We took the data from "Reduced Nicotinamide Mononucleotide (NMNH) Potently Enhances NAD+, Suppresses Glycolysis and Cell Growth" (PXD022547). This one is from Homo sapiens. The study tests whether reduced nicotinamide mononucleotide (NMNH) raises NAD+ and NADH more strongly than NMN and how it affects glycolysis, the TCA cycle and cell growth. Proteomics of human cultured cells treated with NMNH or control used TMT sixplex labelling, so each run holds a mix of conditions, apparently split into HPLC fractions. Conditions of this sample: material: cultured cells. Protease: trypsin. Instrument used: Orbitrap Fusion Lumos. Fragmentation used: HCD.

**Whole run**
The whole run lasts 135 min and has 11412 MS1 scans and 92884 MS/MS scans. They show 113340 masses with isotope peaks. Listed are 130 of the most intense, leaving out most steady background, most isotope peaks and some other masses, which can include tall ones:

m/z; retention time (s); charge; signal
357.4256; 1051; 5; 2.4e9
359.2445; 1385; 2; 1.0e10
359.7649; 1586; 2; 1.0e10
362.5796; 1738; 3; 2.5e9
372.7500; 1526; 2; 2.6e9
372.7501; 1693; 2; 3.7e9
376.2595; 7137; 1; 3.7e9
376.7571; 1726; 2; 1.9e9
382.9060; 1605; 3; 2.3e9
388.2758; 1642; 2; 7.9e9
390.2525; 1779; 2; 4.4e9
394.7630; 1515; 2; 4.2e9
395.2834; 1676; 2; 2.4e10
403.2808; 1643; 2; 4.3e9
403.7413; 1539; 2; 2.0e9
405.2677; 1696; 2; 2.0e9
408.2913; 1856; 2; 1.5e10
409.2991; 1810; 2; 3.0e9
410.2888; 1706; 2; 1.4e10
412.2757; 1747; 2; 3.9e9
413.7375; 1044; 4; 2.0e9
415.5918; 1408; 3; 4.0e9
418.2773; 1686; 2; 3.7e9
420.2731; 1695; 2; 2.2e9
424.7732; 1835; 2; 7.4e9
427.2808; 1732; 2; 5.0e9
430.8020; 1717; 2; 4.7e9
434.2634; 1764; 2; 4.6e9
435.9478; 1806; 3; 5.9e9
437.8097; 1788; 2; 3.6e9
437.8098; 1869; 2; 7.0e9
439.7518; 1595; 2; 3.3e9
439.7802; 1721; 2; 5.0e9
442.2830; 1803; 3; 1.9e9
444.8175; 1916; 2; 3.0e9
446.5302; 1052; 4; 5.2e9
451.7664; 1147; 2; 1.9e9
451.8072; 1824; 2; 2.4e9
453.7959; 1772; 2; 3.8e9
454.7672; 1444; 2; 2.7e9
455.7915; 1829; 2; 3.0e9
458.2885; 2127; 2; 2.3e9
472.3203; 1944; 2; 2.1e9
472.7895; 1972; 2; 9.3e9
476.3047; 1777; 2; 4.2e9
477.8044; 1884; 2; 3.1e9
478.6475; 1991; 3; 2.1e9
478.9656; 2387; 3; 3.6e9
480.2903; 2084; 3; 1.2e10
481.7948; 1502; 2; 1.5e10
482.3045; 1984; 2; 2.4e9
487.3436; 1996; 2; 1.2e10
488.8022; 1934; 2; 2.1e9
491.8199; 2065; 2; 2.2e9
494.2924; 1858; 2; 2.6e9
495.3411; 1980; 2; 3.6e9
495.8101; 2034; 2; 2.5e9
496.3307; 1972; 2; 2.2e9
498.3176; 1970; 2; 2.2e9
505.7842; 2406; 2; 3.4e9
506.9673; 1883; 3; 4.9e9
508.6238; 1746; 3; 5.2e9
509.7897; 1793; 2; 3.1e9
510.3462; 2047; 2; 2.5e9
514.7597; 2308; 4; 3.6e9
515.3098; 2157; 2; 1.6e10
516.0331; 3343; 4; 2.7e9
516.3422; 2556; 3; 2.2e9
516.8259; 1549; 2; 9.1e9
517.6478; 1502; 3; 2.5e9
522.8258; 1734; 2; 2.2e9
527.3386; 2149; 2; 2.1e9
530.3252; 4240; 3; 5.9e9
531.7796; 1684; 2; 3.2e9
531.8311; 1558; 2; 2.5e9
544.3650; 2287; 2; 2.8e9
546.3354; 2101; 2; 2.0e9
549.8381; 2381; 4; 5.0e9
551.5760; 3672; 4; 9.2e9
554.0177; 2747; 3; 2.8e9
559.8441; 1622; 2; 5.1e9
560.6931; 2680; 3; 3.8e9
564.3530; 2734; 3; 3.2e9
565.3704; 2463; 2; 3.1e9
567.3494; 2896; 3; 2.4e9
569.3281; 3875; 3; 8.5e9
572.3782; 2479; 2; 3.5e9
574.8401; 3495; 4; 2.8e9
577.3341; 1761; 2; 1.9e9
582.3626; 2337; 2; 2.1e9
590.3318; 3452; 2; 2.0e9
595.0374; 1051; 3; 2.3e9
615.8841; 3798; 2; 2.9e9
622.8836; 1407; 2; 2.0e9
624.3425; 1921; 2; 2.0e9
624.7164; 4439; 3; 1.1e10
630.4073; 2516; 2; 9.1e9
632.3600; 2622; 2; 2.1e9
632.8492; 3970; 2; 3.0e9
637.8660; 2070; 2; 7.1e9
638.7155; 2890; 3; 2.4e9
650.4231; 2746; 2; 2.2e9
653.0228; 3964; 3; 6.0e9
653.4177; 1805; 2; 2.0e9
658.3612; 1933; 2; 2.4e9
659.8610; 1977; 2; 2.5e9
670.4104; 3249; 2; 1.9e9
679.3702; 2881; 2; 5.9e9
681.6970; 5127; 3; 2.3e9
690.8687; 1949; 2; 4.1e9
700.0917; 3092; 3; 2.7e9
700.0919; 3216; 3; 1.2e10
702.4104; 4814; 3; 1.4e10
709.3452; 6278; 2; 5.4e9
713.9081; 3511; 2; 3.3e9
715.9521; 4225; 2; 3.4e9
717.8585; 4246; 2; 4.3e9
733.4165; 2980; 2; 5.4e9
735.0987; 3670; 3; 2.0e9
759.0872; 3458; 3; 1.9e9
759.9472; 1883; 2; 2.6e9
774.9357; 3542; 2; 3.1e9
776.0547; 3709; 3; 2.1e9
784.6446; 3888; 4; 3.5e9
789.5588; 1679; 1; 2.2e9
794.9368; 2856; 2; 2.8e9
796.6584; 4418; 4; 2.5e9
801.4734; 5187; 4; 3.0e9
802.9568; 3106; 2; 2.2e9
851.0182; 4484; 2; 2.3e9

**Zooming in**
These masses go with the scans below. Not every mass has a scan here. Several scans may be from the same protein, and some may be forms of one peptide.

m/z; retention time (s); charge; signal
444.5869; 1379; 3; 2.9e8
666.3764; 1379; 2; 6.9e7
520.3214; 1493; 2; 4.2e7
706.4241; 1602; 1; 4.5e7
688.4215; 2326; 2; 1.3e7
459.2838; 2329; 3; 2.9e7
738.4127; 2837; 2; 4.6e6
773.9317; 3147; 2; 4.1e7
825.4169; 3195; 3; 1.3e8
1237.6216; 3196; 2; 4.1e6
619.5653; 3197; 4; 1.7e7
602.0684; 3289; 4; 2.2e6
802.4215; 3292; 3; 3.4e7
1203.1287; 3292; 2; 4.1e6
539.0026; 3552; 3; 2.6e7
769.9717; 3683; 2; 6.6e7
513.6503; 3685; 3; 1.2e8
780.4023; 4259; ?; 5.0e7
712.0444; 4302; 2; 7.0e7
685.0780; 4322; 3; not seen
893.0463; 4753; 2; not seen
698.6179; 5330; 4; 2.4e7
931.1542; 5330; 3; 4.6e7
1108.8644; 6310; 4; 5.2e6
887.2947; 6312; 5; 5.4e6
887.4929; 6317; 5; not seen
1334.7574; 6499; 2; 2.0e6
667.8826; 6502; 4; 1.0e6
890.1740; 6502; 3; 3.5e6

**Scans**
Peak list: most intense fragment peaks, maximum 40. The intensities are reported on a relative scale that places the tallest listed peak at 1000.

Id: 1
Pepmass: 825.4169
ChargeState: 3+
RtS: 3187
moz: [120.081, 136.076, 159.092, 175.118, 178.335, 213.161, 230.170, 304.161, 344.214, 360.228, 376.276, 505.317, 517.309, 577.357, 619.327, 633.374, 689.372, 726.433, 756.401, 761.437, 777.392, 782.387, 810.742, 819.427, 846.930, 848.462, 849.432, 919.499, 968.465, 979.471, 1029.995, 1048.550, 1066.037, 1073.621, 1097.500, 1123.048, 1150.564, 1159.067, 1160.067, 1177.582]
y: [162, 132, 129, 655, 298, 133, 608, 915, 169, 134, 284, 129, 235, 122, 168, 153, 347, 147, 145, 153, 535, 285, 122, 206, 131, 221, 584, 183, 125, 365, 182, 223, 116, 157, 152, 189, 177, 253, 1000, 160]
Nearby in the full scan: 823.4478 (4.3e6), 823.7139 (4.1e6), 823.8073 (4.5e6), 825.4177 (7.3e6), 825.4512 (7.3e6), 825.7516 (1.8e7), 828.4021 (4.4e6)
Explained peaks:
175.118: y1
230.170: intact tag
849.432: b11 2+
777.392: y6
979.471: b13 2+
689.372: y10 2+
782.387: b5
517.309: y4
1029.995: b14 2+
1150.564: b16 2+
344.214: b1
619.327: b4
1097.500: b7
756.401: b9 2+
136.076: immonium Y
846.930: y12 2+
159.092: immonium W
968.465: b6
Shortlist:
1. [TMT6plex]-NSSTYWEGK[TMT6plex]ADMETLQR (confidence 99%)
From: Threonine--tRNA ligase 1, cytoplasmic (TARS1, P26639)

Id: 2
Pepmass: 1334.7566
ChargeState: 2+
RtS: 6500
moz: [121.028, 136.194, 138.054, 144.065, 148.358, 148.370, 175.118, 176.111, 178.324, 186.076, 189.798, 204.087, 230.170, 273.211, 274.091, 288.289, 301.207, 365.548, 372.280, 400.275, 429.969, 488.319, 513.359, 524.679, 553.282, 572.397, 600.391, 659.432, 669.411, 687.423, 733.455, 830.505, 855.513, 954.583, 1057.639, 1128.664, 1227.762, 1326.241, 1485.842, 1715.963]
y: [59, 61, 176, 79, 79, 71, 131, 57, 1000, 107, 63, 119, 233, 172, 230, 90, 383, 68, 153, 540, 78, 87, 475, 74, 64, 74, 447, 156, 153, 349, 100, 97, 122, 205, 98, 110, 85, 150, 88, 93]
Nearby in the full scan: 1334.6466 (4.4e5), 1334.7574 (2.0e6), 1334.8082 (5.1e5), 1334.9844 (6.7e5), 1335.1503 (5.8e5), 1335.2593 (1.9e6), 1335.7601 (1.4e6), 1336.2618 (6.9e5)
Explained peaks:
400.275: b2
513.359: b3
600.391: b4
301.207: b1
687.423: b5
230.170: intact tag
954.583: b8
273.211: a1
659.432: a5
669.411: b5-H2O
372.280: a2
1326.241: p-NH3 2+
175.118: y1
855.513: b7
1128.664: y11
1057.639: y10
830.505: y8
488.319: y4
572.397: a4
Shortlist:
1. [TMT6plex]-AVLSSPAVTEQEVAQVASAILSLR (confidence 99%)
From: Laminin subunit beta-3 (LAMB3, Q13751)

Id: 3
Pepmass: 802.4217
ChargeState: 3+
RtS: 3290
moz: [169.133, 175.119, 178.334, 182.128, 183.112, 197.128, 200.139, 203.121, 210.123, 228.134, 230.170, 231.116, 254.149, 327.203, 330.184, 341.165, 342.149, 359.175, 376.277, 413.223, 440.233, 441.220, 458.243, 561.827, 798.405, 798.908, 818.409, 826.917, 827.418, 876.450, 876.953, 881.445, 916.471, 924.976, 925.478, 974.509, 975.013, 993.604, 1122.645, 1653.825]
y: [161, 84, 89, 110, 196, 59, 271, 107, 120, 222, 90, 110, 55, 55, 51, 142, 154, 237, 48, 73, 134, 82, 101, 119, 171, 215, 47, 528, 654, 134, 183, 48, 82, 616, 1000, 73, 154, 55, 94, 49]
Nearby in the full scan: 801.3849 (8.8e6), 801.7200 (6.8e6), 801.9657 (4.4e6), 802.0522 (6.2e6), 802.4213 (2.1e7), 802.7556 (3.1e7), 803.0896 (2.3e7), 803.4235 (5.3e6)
Explained peaks:
925.478: y14 2+ isotope
827.418: y12 2+ isotope
924.976: y14 2+
826.917: y12 2+
200.139: a2
359.175: b3
228.134: b2
798.908: y11 2+ isotope
876.953: y13 2+ isotope
798.405: y11 2+
169.133: internal VP-CO
342.149: b3-NH3
975.013: y15 2+ isotope
341.165: b3-H2O
440.233: b4-H2O
876.450: y13 2+
210.123: b2-H2O
561.827: y7 2+
231.116: internal VM
203.121: internal VM-CO
458.243: b4
1122.645: y7
230.170: intact tag
175.119: y1
441.220: b4-NH3
916.471: y14-NH3 2+
974.509: y15 2+
197.128: internal VP
993.604: y6
254.149: internal PVG
330.184: internal VMV
818.409: y12-NH3 2+
Shortlist:
1. QVMVVPVGPTC[Carbamidomethyl]DEYAQK[TMT6plex]VR (confidence 99%)
From: Threonine--tRNA ligase 1, cytoplasmic (TARS1, P26639)

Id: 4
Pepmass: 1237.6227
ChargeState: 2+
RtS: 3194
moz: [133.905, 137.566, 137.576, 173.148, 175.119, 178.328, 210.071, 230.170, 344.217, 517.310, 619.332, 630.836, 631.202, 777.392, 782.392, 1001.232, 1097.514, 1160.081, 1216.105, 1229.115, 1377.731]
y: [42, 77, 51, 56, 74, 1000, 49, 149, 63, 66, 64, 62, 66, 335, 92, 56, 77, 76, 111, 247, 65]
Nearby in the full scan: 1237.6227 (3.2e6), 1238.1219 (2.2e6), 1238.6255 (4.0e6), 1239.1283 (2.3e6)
The same neutral mass as scan 1, at another charge and at about the same time. The peaks in common include scan 1's b1, b4, b5, b7, y1, y4 and y6.
Explained peaks:
777.392: y6
1229.115: p-NH3 2+
230.170: intact tag
782.392: b5
1097.514: b7
175.119: y1
517.310: y4
1377.731: y10
619.332: b4
344.217: b1
Shortlist:
1. [TMT6plex]-NSSTYWEGK[TMT6plex]ADMETLQR (confidence 90%)
From: Threonine--tRNA ligase 1, cytoplasmic (TARS1, P26639)

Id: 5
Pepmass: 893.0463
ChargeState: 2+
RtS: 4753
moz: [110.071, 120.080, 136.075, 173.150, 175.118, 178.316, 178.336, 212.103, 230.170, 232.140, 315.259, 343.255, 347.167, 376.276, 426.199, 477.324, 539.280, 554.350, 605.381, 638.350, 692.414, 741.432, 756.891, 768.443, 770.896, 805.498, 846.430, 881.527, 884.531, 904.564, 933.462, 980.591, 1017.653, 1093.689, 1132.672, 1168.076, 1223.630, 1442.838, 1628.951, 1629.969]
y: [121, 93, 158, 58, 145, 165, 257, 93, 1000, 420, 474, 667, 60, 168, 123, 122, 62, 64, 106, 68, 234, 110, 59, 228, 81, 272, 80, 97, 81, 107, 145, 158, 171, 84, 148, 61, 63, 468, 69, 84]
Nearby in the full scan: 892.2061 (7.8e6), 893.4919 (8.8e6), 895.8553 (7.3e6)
Explained peaks:
230.170: intact tag
343.255: b1
315.259: a1
1442.838: y11
805.498: y5
692.414: y4
768.443: b5
1017.653: y7
376.276: y1
980.591: b7
1132.672: y8
426.199: internal PNVD
477.324: y2
904.564: y6
605.381: y3
881.527: b6
212.103: internal PN
1093.689: b8
884.531: p-NH3 2+
638.350: internal PNVDLV
554.350: b3
539.280: internal PNVDL
Shortlist:
1. [TMT6plex]-LPNVDLVLSQTK[TMT6plex] (confidence 99%)
From: Laminin subunit beta-3 (LAMB3, Q13751)

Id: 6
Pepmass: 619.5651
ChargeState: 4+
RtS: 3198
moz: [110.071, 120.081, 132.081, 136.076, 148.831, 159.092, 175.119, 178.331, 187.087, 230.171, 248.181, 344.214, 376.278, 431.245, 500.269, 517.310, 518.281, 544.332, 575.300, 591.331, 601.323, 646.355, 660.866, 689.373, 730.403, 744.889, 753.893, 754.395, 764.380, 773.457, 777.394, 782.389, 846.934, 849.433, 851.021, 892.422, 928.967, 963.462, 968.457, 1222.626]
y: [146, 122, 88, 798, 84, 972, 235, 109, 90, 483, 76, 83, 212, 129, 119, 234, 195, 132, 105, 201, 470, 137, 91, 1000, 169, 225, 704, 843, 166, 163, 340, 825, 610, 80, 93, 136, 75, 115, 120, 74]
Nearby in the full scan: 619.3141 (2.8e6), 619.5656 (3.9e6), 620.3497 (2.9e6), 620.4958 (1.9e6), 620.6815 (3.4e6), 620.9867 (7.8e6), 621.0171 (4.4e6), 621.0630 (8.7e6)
Explained peaks:
689.373: y10 2+
159.092: immonium W
754.395: a5
782.389: b5
136.076: immonium Y
753.893: y11 2+
846.934: y12 2+
230.171: intact tag
777.394: y6
175.119: y1
517.310: y4
744.889: y11-H2O 2+
518.281: b3
764.380: b5-H2O
646.355: y5
892.422: y7
544.332: internal EGK[TMT6plex]
431.245: b2
500.269: b3-H2O
963.462: y8
660.866: y9 2+
344.214: b1
849.433: b11 2+
Shortlist:
1. [TMT6plex]-NSSTYWEGK[TMT6plex]ADMETLQR picked at isotope +1 (confidence 99%)
From: Threonine--tRNA ligase 1, cytoplasmic (TARS1, P26639)

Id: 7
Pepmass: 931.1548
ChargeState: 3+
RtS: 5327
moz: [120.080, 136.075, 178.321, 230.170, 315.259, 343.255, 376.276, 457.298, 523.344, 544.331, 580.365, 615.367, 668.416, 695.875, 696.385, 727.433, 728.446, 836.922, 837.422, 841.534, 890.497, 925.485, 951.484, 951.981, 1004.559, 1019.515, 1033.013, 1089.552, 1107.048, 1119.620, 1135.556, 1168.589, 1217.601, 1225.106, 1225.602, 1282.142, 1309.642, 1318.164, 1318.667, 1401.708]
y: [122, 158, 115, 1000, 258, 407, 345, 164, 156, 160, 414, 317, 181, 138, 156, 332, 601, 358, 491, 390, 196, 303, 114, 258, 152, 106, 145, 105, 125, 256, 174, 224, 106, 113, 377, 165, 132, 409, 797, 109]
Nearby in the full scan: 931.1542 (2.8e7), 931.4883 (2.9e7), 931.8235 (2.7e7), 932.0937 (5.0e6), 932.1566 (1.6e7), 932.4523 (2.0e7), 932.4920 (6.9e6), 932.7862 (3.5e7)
Explained peaks:
230.170: intact tag
728.446: b5
837.422: y11 2+ isotope
580.365: y3
343.255: b1
841.534: b6
836.922: y11 2+
376.276: y1
727.433: y4
615.367: b4
925.485: p-NH3 3+
315.259: a1
1119.620: b8
890.497: y5
457.298: b2
544.331: b3
136.075: immonium Y
523.344: y2
1033.013: b15 2+
695.875: b10 2+
120.080: immonium F
951.484: b14 2+
1225.106: y18 2+
1401.708: y9
Shortlist:
1. [TMT6plex]-LNSAIIYDRDFSYNYFGFK[TMT6plex] (confidence 99%)
From: Ribonucleoside-diphosphate reductase large subunit (RRM1, P23921)

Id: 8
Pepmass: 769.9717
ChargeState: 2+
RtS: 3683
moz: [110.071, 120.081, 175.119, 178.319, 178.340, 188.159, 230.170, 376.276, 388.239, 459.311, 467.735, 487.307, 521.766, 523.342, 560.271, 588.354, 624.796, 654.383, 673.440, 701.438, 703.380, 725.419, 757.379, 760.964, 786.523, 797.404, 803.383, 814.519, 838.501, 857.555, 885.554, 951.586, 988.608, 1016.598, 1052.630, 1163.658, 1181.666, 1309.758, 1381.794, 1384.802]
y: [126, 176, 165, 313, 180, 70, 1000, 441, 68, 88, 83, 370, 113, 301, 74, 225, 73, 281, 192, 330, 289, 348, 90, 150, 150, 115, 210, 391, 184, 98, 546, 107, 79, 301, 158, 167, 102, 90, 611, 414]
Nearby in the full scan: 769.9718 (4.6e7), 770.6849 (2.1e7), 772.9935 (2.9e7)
Explained peaks:
230.170: intact tag
885.554: b6
376.276: y1
814.519: b5
487.307: b2
725.419: y4
701.438: b4
1016.598: b7
523.342: y2
654.383: y3
588.354: b3
673.440: a4
838.501: y5
120.081: immonium F
1163.658: b8
1052.630: y7
786.523: a5
760.964: p-H2O 2+
951.586: y6
1181.666: y8
459.311: a2
988.608: a7
Shortlist:
1. K[TMT6plex]ETLLAMFK[TMT6plex] (confidence 95%)
From: Threonine--tRNA ligase 1, cytoplasmic (TARS1, P26639)

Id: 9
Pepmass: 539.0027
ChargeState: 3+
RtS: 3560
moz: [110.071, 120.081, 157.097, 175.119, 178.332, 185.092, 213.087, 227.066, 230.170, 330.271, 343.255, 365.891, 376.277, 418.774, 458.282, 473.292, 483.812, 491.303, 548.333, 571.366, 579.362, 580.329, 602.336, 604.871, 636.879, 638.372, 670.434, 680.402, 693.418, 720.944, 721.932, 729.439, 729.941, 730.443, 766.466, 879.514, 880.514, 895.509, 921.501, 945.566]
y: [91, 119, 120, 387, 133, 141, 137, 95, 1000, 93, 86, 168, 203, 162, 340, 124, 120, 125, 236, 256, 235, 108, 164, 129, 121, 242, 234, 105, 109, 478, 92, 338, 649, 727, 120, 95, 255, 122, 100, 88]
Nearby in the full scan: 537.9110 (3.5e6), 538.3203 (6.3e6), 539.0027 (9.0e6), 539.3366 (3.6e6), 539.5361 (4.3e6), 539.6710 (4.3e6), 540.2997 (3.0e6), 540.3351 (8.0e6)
Explained peaks:
230.170: intact tag
720.944: b9 2+
175.119: y1
458.282: b2
571.366: b3
579.362: y8 2+
670.434: b4
473.292: y6 2+
636.879: y9 2+
945.566: y6
343.255: b1
Shortlist:
1. [TMT6plex]-LDIVLANK[TMT6plex]DR (confidence 98%)
From: Ribonucleoside-diphosphate reductase large subunit (RRM1, P23921)

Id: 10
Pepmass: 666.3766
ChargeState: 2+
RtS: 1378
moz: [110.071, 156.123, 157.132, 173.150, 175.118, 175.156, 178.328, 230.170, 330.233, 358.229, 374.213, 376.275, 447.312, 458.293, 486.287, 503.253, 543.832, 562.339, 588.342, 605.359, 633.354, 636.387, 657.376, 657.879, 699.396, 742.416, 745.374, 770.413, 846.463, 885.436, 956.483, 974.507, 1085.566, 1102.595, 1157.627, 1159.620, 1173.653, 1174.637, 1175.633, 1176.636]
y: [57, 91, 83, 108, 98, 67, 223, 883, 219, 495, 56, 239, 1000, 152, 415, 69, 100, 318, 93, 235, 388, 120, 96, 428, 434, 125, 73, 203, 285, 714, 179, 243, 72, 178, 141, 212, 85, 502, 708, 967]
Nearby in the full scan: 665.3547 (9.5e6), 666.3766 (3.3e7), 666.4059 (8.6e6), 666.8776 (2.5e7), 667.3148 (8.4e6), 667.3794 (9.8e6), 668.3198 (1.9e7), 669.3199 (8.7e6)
Explained peaks:
447.312: y2
230.170: intact tag
885.436: b5
358.229: b1
699.396: y4
486.287: b2
633.354: b3
562.339: y3
846.463: y5
376.275: y1
605.359: a3
330.233: a1
770.413: b4
956.483: b6
458.293: a2
742.416: a4
657.376: p-H2O 2+
110.071: immonium H
Shortlist:
1. [TMT6plex]-QQFHDAK[TMT6plex] (confidence 99%)
From: Threonine--tRNA ligase 1, cytoplasmic (TARS1, P26639)

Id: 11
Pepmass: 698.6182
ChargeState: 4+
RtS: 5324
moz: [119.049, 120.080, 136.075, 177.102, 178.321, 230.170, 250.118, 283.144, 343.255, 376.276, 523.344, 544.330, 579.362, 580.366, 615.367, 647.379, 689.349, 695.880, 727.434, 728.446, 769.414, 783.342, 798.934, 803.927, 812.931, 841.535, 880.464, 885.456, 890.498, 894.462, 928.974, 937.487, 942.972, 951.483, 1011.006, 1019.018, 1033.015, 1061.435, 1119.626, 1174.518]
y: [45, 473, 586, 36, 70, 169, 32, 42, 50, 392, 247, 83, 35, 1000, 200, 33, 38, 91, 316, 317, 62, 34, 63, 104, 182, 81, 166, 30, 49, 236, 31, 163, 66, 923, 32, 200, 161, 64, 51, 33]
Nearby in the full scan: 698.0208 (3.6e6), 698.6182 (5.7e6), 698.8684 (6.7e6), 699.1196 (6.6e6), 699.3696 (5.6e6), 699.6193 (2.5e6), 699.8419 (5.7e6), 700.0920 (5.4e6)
The same neutral mass as scan 7, at another charge and at about the same time. The peaks in common include that scan's b10 2+, b14 2+, b15 2+, y1, y2, y3, y4 and y5.
Explained peaks:
580.366: y3
951.483: b14 2+
136.075: immonium Y
120.080: immonium F
376.276: y1
728.446: b5
727.434: y4
523.344: y2
894.462: b13 2+
615.367: b4
812.931: b12 2+
230.170: intact tag
1033.015: b15 2+
803.927: b12-H2O 2+
695.880: b10 2+
544.330: b3
841.535: b6
942.972: b14-NH3 2+
769.414: b11 2+
1119.626: b8
343.255: b1
890.498: y5
885.456: b13-H2O 2+
Shortlist:
1. [TMT6plex]-LNSAIIYDRDFSYNYFGFK[TMT6plex] (confidence 99%)
From: Ribonucleoside-diphosphate reductase large subunit (RRM1, P23921)

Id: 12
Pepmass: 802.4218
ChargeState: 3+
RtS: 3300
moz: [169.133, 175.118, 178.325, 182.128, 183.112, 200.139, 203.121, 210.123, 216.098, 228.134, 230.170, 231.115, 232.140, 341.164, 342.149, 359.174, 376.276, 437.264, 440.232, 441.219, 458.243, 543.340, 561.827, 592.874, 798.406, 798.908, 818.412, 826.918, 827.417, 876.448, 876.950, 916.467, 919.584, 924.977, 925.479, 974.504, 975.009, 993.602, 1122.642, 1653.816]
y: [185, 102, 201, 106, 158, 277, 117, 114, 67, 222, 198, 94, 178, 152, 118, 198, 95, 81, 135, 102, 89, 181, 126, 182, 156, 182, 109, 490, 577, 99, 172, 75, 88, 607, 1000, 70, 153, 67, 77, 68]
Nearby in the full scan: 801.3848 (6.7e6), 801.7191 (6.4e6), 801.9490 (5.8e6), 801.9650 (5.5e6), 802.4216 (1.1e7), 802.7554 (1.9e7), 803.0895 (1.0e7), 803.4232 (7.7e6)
Same precursor as scan 3 and at about the same time. Recurring here: scan 3's y6, y7, y7 2+, y11 2+, y12 2+, y13 2+, y14 2+ and y15 2+.
Explained peaks:
925.479: y14 2+ isotope
924.977: y14 2+
827.417: y12 2+ isotope
826.918: y12 2+
200.139: a2
228.134: b2
230.170: intact tag
359.174: b3
798.908: y11 2+ isotope
876.950: y13 2+ isotope
798.406: y11 2+
975.009: y15 2+ isotope
341.164: b3-H2O
440.232: b4-H2O
561.827: y7 2+
342.149: b3-NH3
203.121: internal VM-CO
210.123: b2-H2O
818.412: y12-NH3 2+
175.118: y1
441.219: b4-NH3
876.448: y13 2+
231.115: internal VM
458.243: b4
1122.642: y7
916.467: y14-NH3 2+
974.504: y15 2+
993.602: y6
Shortlist:
1. QVMVVPVGPTC[Carbamidomethyl]DEYAQK[TMT6plex]VR (confidence 99%)
From: Threonine--tRNA ligase 1, cytoplasmic (TARS1, P26639)

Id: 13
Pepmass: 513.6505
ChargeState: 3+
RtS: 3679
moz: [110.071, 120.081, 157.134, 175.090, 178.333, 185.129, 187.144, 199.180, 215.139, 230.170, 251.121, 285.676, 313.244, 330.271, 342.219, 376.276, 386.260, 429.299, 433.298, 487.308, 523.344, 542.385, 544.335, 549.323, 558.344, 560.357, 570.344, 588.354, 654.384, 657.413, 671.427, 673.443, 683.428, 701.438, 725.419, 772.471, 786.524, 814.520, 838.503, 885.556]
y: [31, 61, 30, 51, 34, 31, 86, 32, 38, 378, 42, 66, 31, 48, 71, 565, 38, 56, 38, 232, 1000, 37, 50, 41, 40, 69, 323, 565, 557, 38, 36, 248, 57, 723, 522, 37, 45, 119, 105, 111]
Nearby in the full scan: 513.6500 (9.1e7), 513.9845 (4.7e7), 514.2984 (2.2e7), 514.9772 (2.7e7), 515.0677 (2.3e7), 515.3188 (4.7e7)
The same neutral mass as scan 8, in a different charge state and at about the same time. The peaks in common include that scan's b4, b5, b6, y1, y2, y3, y4 and y5.
Explained peaks:
523.344: y2
701.438: b4
376.276: y1
588.354: b3
654.384: y3
725.419: y4
230.170: intact tag
570.344: b3-H2O
673.443: a4
487.308: b2
814.520: b5
885.556: b6
838.503: y5
187.144: internal TL-CO
342.219: b4-H2O 2+
560.357: a3
285.676: b3-H2O 2+
120.081: immonium F
683.428: b4-H2O
330.271: a1
786.524: a5
215.139: internal TL
185.129: internal LA
157.134: internal LA-CO
Shortlist:
1. K[TMT6plex]ETLLAMFK[TMT6plex] (confidence 95%)
From: Threonine--tRNA ligase 1, cytoplasmic (TARS1, P26639)

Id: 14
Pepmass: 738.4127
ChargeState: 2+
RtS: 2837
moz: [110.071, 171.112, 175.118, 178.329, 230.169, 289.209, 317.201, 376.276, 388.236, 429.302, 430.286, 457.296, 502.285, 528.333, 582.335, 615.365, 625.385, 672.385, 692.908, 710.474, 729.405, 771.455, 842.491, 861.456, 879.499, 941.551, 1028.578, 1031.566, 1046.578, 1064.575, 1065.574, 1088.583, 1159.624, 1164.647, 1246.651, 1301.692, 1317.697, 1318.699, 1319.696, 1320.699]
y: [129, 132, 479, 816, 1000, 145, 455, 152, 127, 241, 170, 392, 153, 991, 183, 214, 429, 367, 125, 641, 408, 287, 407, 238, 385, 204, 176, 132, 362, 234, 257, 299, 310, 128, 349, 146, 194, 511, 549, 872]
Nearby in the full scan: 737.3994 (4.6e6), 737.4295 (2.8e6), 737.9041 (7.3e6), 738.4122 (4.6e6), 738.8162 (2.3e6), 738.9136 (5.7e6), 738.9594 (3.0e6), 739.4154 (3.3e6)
Explained peaks:
230.169: intact tag
175.118: y1
317.201: b1
729.405: p-H2O 2+
842.491: b8
672.385: b6
1159.624: y12
1088.583: y11
771.455: b7
861.456: y8
615.365: b5
941.551: b9
1028.578: b10
502.285: b4
1301.692: b12
289.209: a1
1031.566: y10
388.236: b2
Shortlist:
1. [TMT6plex]-SAGGIGVAVSC[Carbamidomethyl]IR (confidence 99%)
From: Ribonucleoside-diphosphate reductase large subunit (RRM1, P23921)

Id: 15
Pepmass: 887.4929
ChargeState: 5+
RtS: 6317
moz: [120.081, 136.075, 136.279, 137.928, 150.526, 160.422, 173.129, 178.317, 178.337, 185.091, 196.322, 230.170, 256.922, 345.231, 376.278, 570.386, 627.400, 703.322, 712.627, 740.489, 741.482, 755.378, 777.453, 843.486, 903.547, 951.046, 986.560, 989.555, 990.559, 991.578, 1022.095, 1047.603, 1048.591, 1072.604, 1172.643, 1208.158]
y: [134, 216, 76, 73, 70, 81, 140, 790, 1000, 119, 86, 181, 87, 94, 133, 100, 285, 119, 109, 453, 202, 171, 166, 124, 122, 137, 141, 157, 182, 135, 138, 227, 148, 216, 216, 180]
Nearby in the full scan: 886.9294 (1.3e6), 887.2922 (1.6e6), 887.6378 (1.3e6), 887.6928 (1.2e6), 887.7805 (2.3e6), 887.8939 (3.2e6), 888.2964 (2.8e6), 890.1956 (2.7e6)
Explained peaks:
740.489: b5
627.400: b4
1047.603: b8
136.075: immonium Y
990.559: y9 isotope
230.170: intact tag
777.453: y7
989.555: y9
843.486: y13 2+
903.547: b6
570.386: b3
Shortlist:
1. [TMT6plex]-VIQGLYSGVTTVELDTLAAETAATLTTK[TMT6plex]HPDYAILAAR picked at isotope +1 (confidence 60%)
2. another sequence or form (confidence 40%)
From: Ribonucleoside-diphosphate reductase large subunit (RRM1, P23921), if the peptide is right

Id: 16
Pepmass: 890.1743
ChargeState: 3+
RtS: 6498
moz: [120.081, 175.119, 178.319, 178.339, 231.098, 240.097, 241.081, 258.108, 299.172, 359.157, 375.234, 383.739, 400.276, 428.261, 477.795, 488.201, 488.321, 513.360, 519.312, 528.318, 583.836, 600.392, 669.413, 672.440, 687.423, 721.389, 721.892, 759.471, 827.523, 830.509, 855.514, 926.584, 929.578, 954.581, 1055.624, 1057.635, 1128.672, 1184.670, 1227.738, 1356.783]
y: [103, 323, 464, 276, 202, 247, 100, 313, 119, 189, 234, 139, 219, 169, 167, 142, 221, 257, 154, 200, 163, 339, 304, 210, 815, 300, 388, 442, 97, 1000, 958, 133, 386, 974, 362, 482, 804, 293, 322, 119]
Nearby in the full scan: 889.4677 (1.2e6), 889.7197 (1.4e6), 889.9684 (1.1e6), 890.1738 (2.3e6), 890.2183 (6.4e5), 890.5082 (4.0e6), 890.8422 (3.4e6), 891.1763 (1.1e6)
The same neutral mass as scan 2, in a different charge state and at about the same time. Shared peaks include that scan's b5, b7, b8, y1, y4, y8, y10 and y11.
Explained peaks:
830.509: y8
954.581: b8
855.514: b7
687.423: b5
1128.672: y11
1057.635: y10
759.471: y7
929.578: y9
1055.624: b9
600.392: b4
175.119: y1
1227.738: y12
258.108: internal EQ
669.413: b5-H2O
1184.670: b10
513.360: b3
240.097: internal EQ-H2O
375.234: y3
488.321: y4
400.276: b2
672.440: y6
231.098: internal TE
359.157: internal TEQ
488.201: internal TEQE
926.584: a8
299.172: internal VAQ
1356.783: y13
827.523: a7
Shortlist:
1. [TMT6plex]-AVLSSPAVTEQEVAQVASAILSLR (confidence 99%)
From: Laminin subunit beta-3 (LAMB3, Q13751)

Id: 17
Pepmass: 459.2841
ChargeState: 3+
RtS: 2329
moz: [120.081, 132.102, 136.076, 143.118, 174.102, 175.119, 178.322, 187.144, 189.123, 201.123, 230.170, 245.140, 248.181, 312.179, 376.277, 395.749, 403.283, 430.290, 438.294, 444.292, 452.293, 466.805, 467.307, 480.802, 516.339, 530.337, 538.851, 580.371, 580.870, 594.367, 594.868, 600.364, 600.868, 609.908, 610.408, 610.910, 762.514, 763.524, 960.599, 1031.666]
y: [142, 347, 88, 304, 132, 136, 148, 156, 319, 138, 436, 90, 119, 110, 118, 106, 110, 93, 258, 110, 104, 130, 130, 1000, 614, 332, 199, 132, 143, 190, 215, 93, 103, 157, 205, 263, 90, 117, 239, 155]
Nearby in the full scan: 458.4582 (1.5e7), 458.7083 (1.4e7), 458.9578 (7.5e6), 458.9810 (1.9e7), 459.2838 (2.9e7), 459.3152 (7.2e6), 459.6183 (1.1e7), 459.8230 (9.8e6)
Explained peaks:
480.802: b7 2+
230.170: intact tag
132.102: y1
530.337: b8 2+
189.123: y2
960.599: b7
594.868: b9 2+ isotope
594.367: b9 2+
395.749: b5 2+
452.293: b6 2+
Shortlist:
1. [TMT6plex]-HRPIGIGVQGL (confidence 99%)
From: Ribonucleoside-diphosphate reductase large subunit (RRM1, P23921)

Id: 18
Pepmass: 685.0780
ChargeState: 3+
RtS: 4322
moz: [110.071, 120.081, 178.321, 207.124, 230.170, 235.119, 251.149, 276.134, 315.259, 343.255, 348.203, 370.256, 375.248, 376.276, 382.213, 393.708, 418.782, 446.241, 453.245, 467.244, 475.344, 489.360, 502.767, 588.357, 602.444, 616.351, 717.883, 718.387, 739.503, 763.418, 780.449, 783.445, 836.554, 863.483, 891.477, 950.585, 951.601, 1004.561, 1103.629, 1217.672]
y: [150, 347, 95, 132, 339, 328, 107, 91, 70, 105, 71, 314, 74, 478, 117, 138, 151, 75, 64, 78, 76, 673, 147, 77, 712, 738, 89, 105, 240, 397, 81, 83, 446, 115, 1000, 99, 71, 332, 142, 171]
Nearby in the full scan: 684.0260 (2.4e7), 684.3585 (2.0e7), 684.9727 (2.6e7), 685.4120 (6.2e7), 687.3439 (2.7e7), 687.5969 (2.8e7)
Explained peaks:
891.477: b6
616.351: b4
602.444: y3
489.360: y2
376.276: y1
836.554: y5
763.418: b5
120.081: immonium F
230.170: intact tag
1004.561: b7
235.119: internal PH
370.256: y4 2+
739.503: y4
1217.672: b9
418.782: y5 2+
110.071: immonium H
1103.629: b8
207.124: internal PH-CO
863.483: a6
251.149: internal HL
343.255: b1
718.387: b11-NH3 2+ isotope
276.134: internal FQ
717.883: b11-NH3 2+
588.357: a4
348.203: internal PHL
315.259: a1
Shortlist:
1. [TMT6plex]-LSGEFQIVNPHLLK[TMT6plex] (confidence 99%)
From: Ribonucleoside-diphosphate reductase large subunit (RRM1, P23921)

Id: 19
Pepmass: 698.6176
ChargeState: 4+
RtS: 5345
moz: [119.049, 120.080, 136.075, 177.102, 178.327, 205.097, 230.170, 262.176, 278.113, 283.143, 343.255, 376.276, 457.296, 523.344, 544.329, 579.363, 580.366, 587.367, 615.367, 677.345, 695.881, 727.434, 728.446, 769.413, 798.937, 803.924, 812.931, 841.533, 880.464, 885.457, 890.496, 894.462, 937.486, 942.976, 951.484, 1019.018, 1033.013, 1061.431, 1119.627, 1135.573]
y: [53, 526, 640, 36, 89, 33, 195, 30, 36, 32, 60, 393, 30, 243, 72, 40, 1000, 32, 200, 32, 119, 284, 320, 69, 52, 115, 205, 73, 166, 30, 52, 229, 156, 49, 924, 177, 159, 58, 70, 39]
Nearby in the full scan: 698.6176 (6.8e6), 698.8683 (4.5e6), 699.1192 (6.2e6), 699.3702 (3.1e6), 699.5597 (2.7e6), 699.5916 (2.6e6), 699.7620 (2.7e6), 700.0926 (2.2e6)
Same neutral mass as scan 7, at another charge and at about the same time. Shared peaks include that scan's b10 2+, b14 2+, b15 2+, y1, y2, y3, y4 and y5.
Explained peaks:
580.366: y3
951.484: b14 2+
136.075: immonium Y
120.080: immonium F
376.276: y1
728.446: b5
727.434: y4
523.344: y2
894.462: b13 2+
812.931: b12 2+
615.367: b4
230.170: intact tag
1033.013: b15 2+
695.881: b10 2+
803.924: b12-H2O 2+
841.533: b6
544.329: b3
1119.627: b8
769.413: b11 2+
343.255: b1
890.496: y5
942.976: b14-NH3 2+
177.102: internal FG-CO
278.113: internal YN
205.097: internal FG
457.296: b2
885.457: b13-H2O 2+
262.176: y2 2+
Shortlist:
1. [TMT6plex]-LNSAIIYDRDFSYNYFGFK[TMT6plex] (confidence 99%)
From: Ribonucleoside-diphosphate reductase large subunit (RRM1, P23921)

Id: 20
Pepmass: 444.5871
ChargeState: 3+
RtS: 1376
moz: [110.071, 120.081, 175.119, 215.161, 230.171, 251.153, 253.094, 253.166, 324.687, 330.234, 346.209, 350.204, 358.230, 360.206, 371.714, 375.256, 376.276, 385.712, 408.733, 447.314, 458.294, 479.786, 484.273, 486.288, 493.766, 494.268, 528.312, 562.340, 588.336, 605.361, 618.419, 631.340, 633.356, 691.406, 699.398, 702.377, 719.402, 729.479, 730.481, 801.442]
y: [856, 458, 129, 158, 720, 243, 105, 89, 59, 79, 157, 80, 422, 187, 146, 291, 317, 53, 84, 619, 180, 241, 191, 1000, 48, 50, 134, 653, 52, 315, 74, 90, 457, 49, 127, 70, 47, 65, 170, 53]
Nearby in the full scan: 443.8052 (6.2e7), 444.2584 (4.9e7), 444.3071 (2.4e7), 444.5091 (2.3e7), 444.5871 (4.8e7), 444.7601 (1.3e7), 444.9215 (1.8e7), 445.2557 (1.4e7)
The same neutral mass as scan 10, in a different charge state and at about the same time. Shared peaks include scan 10's b1, b2, b3, y1, y2, y3 and y4.
Explained peaks:
486.288: b2
110.071: immonium H
230.171: intact tag
562.340: y3
447.314: y2
120.081: immonium F
633.356: b3
358.230: b1
376.276: y1
605.361: a3
458.294: a2
699.398: y4
253.094: internal HD
350.204: y4 2+
330.234: a1
385.712: b4 2+
Shortlist:
1. [TMT6plex]-QQFHDAK[TMT6plex] (confidence 99%)
From: Threonine--tRNA ligase 1, cytoplasmic (TARS1, P26639)

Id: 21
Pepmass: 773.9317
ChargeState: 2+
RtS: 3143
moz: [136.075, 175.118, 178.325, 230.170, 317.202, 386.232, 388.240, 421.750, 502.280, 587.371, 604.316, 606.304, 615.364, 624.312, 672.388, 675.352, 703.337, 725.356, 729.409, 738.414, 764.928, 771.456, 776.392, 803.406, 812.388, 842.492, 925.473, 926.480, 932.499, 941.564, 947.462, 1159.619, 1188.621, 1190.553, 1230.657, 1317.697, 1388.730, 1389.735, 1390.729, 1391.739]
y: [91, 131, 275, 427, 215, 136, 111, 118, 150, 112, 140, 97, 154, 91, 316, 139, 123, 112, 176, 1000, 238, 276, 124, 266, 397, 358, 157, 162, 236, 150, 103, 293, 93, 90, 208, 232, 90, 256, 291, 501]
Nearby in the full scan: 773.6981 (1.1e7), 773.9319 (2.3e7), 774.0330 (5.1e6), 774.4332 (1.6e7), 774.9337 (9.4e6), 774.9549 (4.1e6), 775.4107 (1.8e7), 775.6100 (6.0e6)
Against scan 14, this peptide measures about 71.04 Da heavier. Shared peaks include scan 14's b1, b2, b4, b5, b6, b7, b8 and b9. Shifted by that mass: scan 14's y8 to 932.499 (y9 here), y11 to 1159.619 (y12 here), y12 to 1230.657 (y13 here).
Explained peaks:
230.170: intact tag
842.492: b8
672.388: b6
1159.619: y12
771.456: b7
764.928: p-H2O 2+
932.499: y9
317.202: b1
1230.657: y13
729.409: b13 2+
615.364: b5
941.564: b9
502.280: b4
587.371: a5
388.240: b2
606.304: y5
1188.621: b11
Shortlist:
1. [TMT6plex]-SAGGIGVAVSC[Carbamidomethyl]IRA (confidence 99%)
From: Ribonucleoside-diphosphate reductase large subunit (RRM1, P23921)

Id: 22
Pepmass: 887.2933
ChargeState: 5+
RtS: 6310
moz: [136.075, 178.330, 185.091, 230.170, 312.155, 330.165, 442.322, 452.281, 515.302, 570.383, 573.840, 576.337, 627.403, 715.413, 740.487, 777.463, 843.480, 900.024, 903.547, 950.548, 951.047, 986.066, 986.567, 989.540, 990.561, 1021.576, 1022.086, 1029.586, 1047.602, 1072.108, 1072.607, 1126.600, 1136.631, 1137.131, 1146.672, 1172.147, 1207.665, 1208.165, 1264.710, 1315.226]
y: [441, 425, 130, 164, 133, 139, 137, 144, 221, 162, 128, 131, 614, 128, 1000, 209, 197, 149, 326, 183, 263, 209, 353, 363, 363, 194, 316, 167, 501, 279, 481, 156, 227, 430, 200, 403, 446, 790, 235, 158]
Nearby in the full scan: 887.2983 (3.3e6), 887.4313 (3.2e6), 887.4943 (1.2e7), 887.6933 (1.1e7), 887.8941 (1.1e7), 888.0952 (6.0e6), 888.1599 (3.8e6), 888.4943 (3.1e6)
Explained peaks:
740.487: b5
1208.165: y21 2+ isotope
627.403: b4
1047.602: b8
1072.607: y18 2+ isotope
1207.665: y21 2+
136.075: immonium Y
1137.131: y19 2+ isotope
1172.147: y20 2+
989.540: y9
986.567: y16 2+ isotope
903.547: b6
1022.086: y17 2+ isotope
1072.108: y18 2+
951.047: y15 2+ isotope
1136.631: y19 2+
986.066: y16 2+
777.463: y7
1146.672: b9
843.480: y13 2+
1021.576: y17 2+
950.548: y15 2+
1029.586: b8-H2O
230.170: intact tag
570.383: b3
1126.600: y10
900.024: y14 2+
330.165: internal TVE
442.322: b2
312.155: internal TVE-H2O
Shortlist:
1. [TMT6plex]-VIQGLYSGVTTVELDTLAAETAATLTTK[TMT6plex]HPDYAILAAR (confidence 99%)
From: Ribonucleoside-diphosphate reductase large subunit (RRM1, P23921)

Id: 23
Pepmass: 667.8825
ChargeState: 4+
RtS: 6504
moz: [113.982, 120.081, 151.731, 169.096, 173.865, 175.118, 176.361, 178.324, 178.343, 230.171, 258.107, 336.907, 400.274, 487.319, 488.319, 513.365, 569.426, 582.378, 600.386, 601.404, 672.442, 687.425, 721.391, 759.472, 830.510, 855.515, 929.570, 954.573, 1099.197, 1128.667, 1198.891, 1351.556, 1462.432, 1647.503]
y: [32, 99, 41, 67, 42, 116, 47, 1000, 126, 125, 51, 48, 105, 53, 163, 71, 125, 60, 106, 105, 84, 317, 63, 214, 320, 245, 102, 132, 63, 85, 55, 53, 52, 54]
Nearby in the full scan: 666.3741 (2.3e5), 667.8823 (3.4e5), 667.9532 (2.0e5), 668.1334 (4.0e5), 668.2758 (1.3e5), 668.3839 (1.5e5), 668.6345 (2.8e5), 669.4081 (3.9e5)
Same neutral mass as scan 16, at another charge and at about the same time. The peaks in common include scan 16's b8, y1, y4, y6, y7, y8, y9 and y11.
Explained peaks:
830.510: y8
687.425: b5
855.515: b7
759.472: y7
488.319: y4
954.573: b8
230.171: intact tag
175.118: y1
600.386: b4
601.404: y5
400.274: b2
929.570: y9
1128.667: y11
672.442: y6
513.365: b3
169.096: internal PA
582.378: b4-H2O
258.107: internal EQ
Shortlist:
1. [TMT6plex]-AVLSSPAVTEQEVAQVASAILSLR (confidence 99%)
From: Laminin subunit beta-3 (LAMB3, Q13751)

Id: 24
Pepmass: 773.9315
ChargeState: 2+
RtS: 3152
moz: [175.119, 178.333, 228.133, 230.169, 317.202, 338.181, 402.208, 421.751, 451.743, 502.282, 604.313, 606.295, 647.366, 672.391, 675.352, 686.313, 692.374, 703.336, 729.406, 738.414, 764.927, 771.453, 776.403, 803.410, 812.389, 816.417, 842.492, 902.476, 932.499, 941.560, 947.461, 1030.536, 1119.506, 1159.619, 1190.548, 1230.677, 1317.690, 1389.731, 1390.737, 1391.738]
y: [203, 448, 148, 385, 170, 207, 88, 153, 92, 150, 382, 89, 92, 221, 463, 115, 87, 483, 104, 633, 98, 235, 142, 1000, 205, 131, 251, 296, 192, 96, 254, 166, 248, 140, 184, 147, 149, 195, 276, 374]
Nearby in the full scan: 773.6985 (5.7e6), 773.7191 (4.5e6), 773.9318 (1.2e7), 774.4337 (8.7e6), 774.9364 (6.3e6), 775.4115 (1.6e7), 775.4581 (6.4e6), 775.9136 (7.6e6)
The same precursor as scan 21 and at about the same time. The peaks in common include that scan's b7, b8, b9, b13 2+, y5, y9, y12 and y13.
Explained peaks:
230.169: intact tag
842.492: b8
771.453: b7
672.391: b6
932.499: y9
317.202: b1
502.282: b4
228.133: internal GGI
1230.677: y13
776.403: y7
1159.619: y12
729.406: b13 2+
764.927: p-H2O 2+
941.560: b9
606.295: y5
Shortlist:
1. [TMT6plex]-SAGGIGVAVSC[Carbamidomethyl]IRA (confidence 99%)
From: Ribonucleoside-diphosphate reductase large subunit (RRM1, P23921)

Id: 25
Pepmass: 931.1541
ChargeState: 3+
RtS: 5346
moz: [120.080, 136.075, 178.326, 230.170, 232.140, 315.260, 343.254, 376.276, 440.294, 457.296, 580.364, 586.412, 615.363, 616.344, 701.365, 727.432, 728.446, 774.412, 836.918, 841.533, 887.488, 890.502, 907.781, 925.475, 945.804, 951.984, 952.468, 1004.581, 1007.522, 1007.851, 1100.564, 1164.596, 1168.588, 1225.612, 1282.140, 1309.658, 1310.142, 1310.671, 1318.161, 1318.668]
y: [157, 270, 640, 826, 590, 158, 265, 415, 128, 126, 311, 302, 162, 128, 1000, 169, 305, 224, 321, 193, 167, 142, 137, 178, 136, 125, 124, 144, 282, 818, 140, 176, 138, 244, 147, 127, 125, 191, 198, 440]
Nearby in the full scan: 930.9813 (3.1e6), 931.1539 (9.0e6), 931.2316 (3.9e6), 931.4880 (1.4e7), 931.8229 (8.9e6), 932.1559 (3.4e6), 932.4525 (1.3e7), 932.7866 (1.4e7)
The same neutral mass as scan 19, at another charge and at about the same time. The peaks in common include that scan's b2, b4, b5, b6, y1, y3, y4 and y5.
Explained peaks:
230.170: intact tag
376.276: y1
836.918: y11 2+
580.364: y3
728.446: b5
136.075: immonium Y
343.254: b1
841.533: b6
925.475: p-NH3 3+
727.432: y4
615.363: b4
315.260: a1
120.080: immonium F
890.502: y5
457.296: b2
Shortlist:
1. [TMT6plex]-LNSAIIYDRDFSYNYFGFK[TMT6plex] (confidence 99%)
From: Ribonucleoside-diphosphate reductase large subunit (RRM1, P23921)

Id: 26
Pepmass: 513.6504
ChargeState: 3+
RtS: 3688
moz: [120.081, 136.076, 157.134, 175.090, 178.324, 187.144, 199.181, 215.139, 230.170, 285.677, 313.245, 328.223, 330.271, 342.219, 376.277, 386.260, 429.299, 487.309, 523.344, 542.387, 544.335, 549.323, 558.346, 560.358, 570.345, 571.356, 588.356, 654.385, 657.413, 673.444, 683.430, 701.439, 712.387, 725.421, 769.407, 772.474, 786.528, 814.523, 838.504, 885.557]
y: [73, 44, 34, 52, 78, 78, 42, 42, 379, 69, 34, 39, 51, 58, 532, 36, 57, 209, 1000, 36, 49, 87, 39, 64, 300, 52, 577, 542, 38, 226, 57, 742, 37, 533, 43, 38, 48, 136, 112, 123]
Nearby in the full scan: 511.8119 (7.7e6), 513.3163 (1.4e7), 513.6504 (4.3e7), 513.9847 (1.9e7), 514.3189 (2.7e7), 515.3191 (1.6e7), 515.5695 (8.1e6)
The same precursor as scan 13 and at about the same time. Recurring here: that scan's b4, b5, b6, y1, y2, y3, y4 and y5.
Explained peaks:
523.344: y2
701.439: b4
588.356: b3
654.385: y3
725.421: y4
376.277: y1
230.170: intact tag
570.345: b3-H2O
673.444: a4
487.309: b2
814.523: b5
885.557: b6
838.504: y5
187.144: internal TL-CO
120.081: immonium F
285.677: b3-H2O 2+
560.358: a3
342.219: b4-H2O 2+
683.430: b4-H2O
330.271: a1
786.528: a5
215.139: internal TL
328.223: internal TLL
Shortlist:
1. K[TMT6plex]ETLLAMFK[TMT6plex] (confidence 95%)
From: Threonine--tRNA ligase 1, cytoplasmic (TARS1, P26639)

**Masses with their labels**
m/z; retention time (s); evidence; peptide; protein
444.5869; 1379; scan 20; [TMT6plex]-QQFHDAK[TMT6plex]; TARS1
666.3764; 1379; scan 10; [TMT6plex]-QQFHDAK[TMT6plex]; TARS1
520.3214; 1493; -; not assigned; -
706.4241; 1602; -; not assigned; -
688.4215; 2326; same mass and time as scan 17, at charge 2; [TMT6plex]-HRPIGIGVQGL; RRM1
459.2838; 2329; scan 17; [TMT6plex]-HRPIGIGVQGL; RRM1
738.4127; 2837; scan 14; [TMT6plex]-SAGGIGVAVSC[Carbamidomethyl]IR; RRM1
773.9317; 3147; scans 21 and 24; [TMT6plex]-SAGGIGVAVSC[Carbamidomethyl]IRA; RRM1
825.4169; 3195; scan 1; [TMT6plex]-NSSTYWEGK[TMT6plex]ADMETLQR; TARS1
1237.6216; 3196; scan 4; [TMT6plex]-NSSTYWEGK[TMT6plex]ADMETLQR; TARS1
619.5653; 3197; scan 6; [TMT6plex]-NSSTYWEGK[TMT6plex]ADMETLQR picked at isotope +1; TARS1
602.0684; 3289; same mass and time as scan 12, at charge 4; QVMVVPVGPTC[Carbamidomethyl]DEYAQK[TMT6plex]VR; TARS1
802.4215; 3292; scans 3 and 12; QVMVVPVGPTC[Carbamidomethyl]DEYAQK[TMT6plex]VR; TARS1
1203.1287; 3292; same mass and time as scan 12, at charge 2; QVMVVPVGPTC[Carbamidomethyl]DEYAQK[TMT6plex]VR; TARS1
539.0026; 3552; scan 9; [TMT6plex]-LDIVLANK[TMT6plex]DR; RRM1
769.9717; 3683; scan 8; K[TMT6plex]ETLLAMFK[TMT6plex]; TARS1
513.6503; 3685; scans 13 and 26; K[TMT6plex]ETLLAMFK[TMT6plex]; TARS1
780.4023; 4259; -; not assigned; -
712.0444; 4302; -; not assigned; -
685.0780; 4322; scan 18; [TMT6plex]-LSGEFQIVNPHLLK[TMT6plex]; RRM1
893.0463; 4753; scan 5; [TMT6plex]-LPNVDLVLSQTK[TMT6plex]; LAMB3
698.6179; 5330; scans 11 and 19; [TMT6plex]-LNSAIIYDRDFSYNYFGFK[TMT6plex]; RRM1
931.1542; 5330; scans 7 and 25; [TMT6plex]-LNSAIIYDRDFSYNYFGFK[TMT6plex]; RRM1
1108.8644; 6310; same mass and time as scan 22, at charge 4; [TMT6plex]-VIQGLYSGVTTVELDTLAAETAATLTTK[TMT6plex]HPDYAILAAR; RRM1
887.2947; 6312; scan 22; [TMT6plex]-VIQGLYSGVTTVELDTLAAETAATLTTK[TMT6plex]HPDYAILAAR; RRM1
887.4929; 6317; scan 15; [TMT6plex]-VIQGLYSGVTTVELDTLAAETAATLTTK[TMT6plex]HPDYAILAAR picked at isotope +1 (uncertain); RRM1, if the peptide is right
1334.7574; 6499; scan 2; [TMT6plex]-AVLSSPAVTEQEVAQVASAILSLR; LAMB3
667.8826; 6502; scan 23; [TMT6plex]-AVLSSPAVTEQEVAQVASAILSLR; LAMB3
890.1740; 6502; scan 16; [TMT6plex]-AVLSSPAVTEQEVAQVASAILSLR; LAMB3

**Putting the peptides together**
- Scans 1, 3, 4, 6, 8, 10, 12, 13, 20 and 26: 4 peptides of Threonine--tRNA ligase 1, cytoplasmic (TARS1, P26639). These scans cover residues 223-231, 280-296 and 620-645 of its 723 residues.
- Scans 2, 5, 16 and 23: 2 peptides of Laminin subunit beta-3 (LAMB3, Q13751). These scans cover residues 636-659 and 942-953 of its 1172 residues.
- Scans 7, 9, 11, 14, 17, 18, 19, 21, 22, 24 and 25: 7 peptides of Ribonucleoside-diphosphate reductase large subunit (RRM1, P23921). These scans cover residues 43-80, 121-149, 244-257, 498-508 and 630-643 of its 792 residues. Scan 15 may belong here too.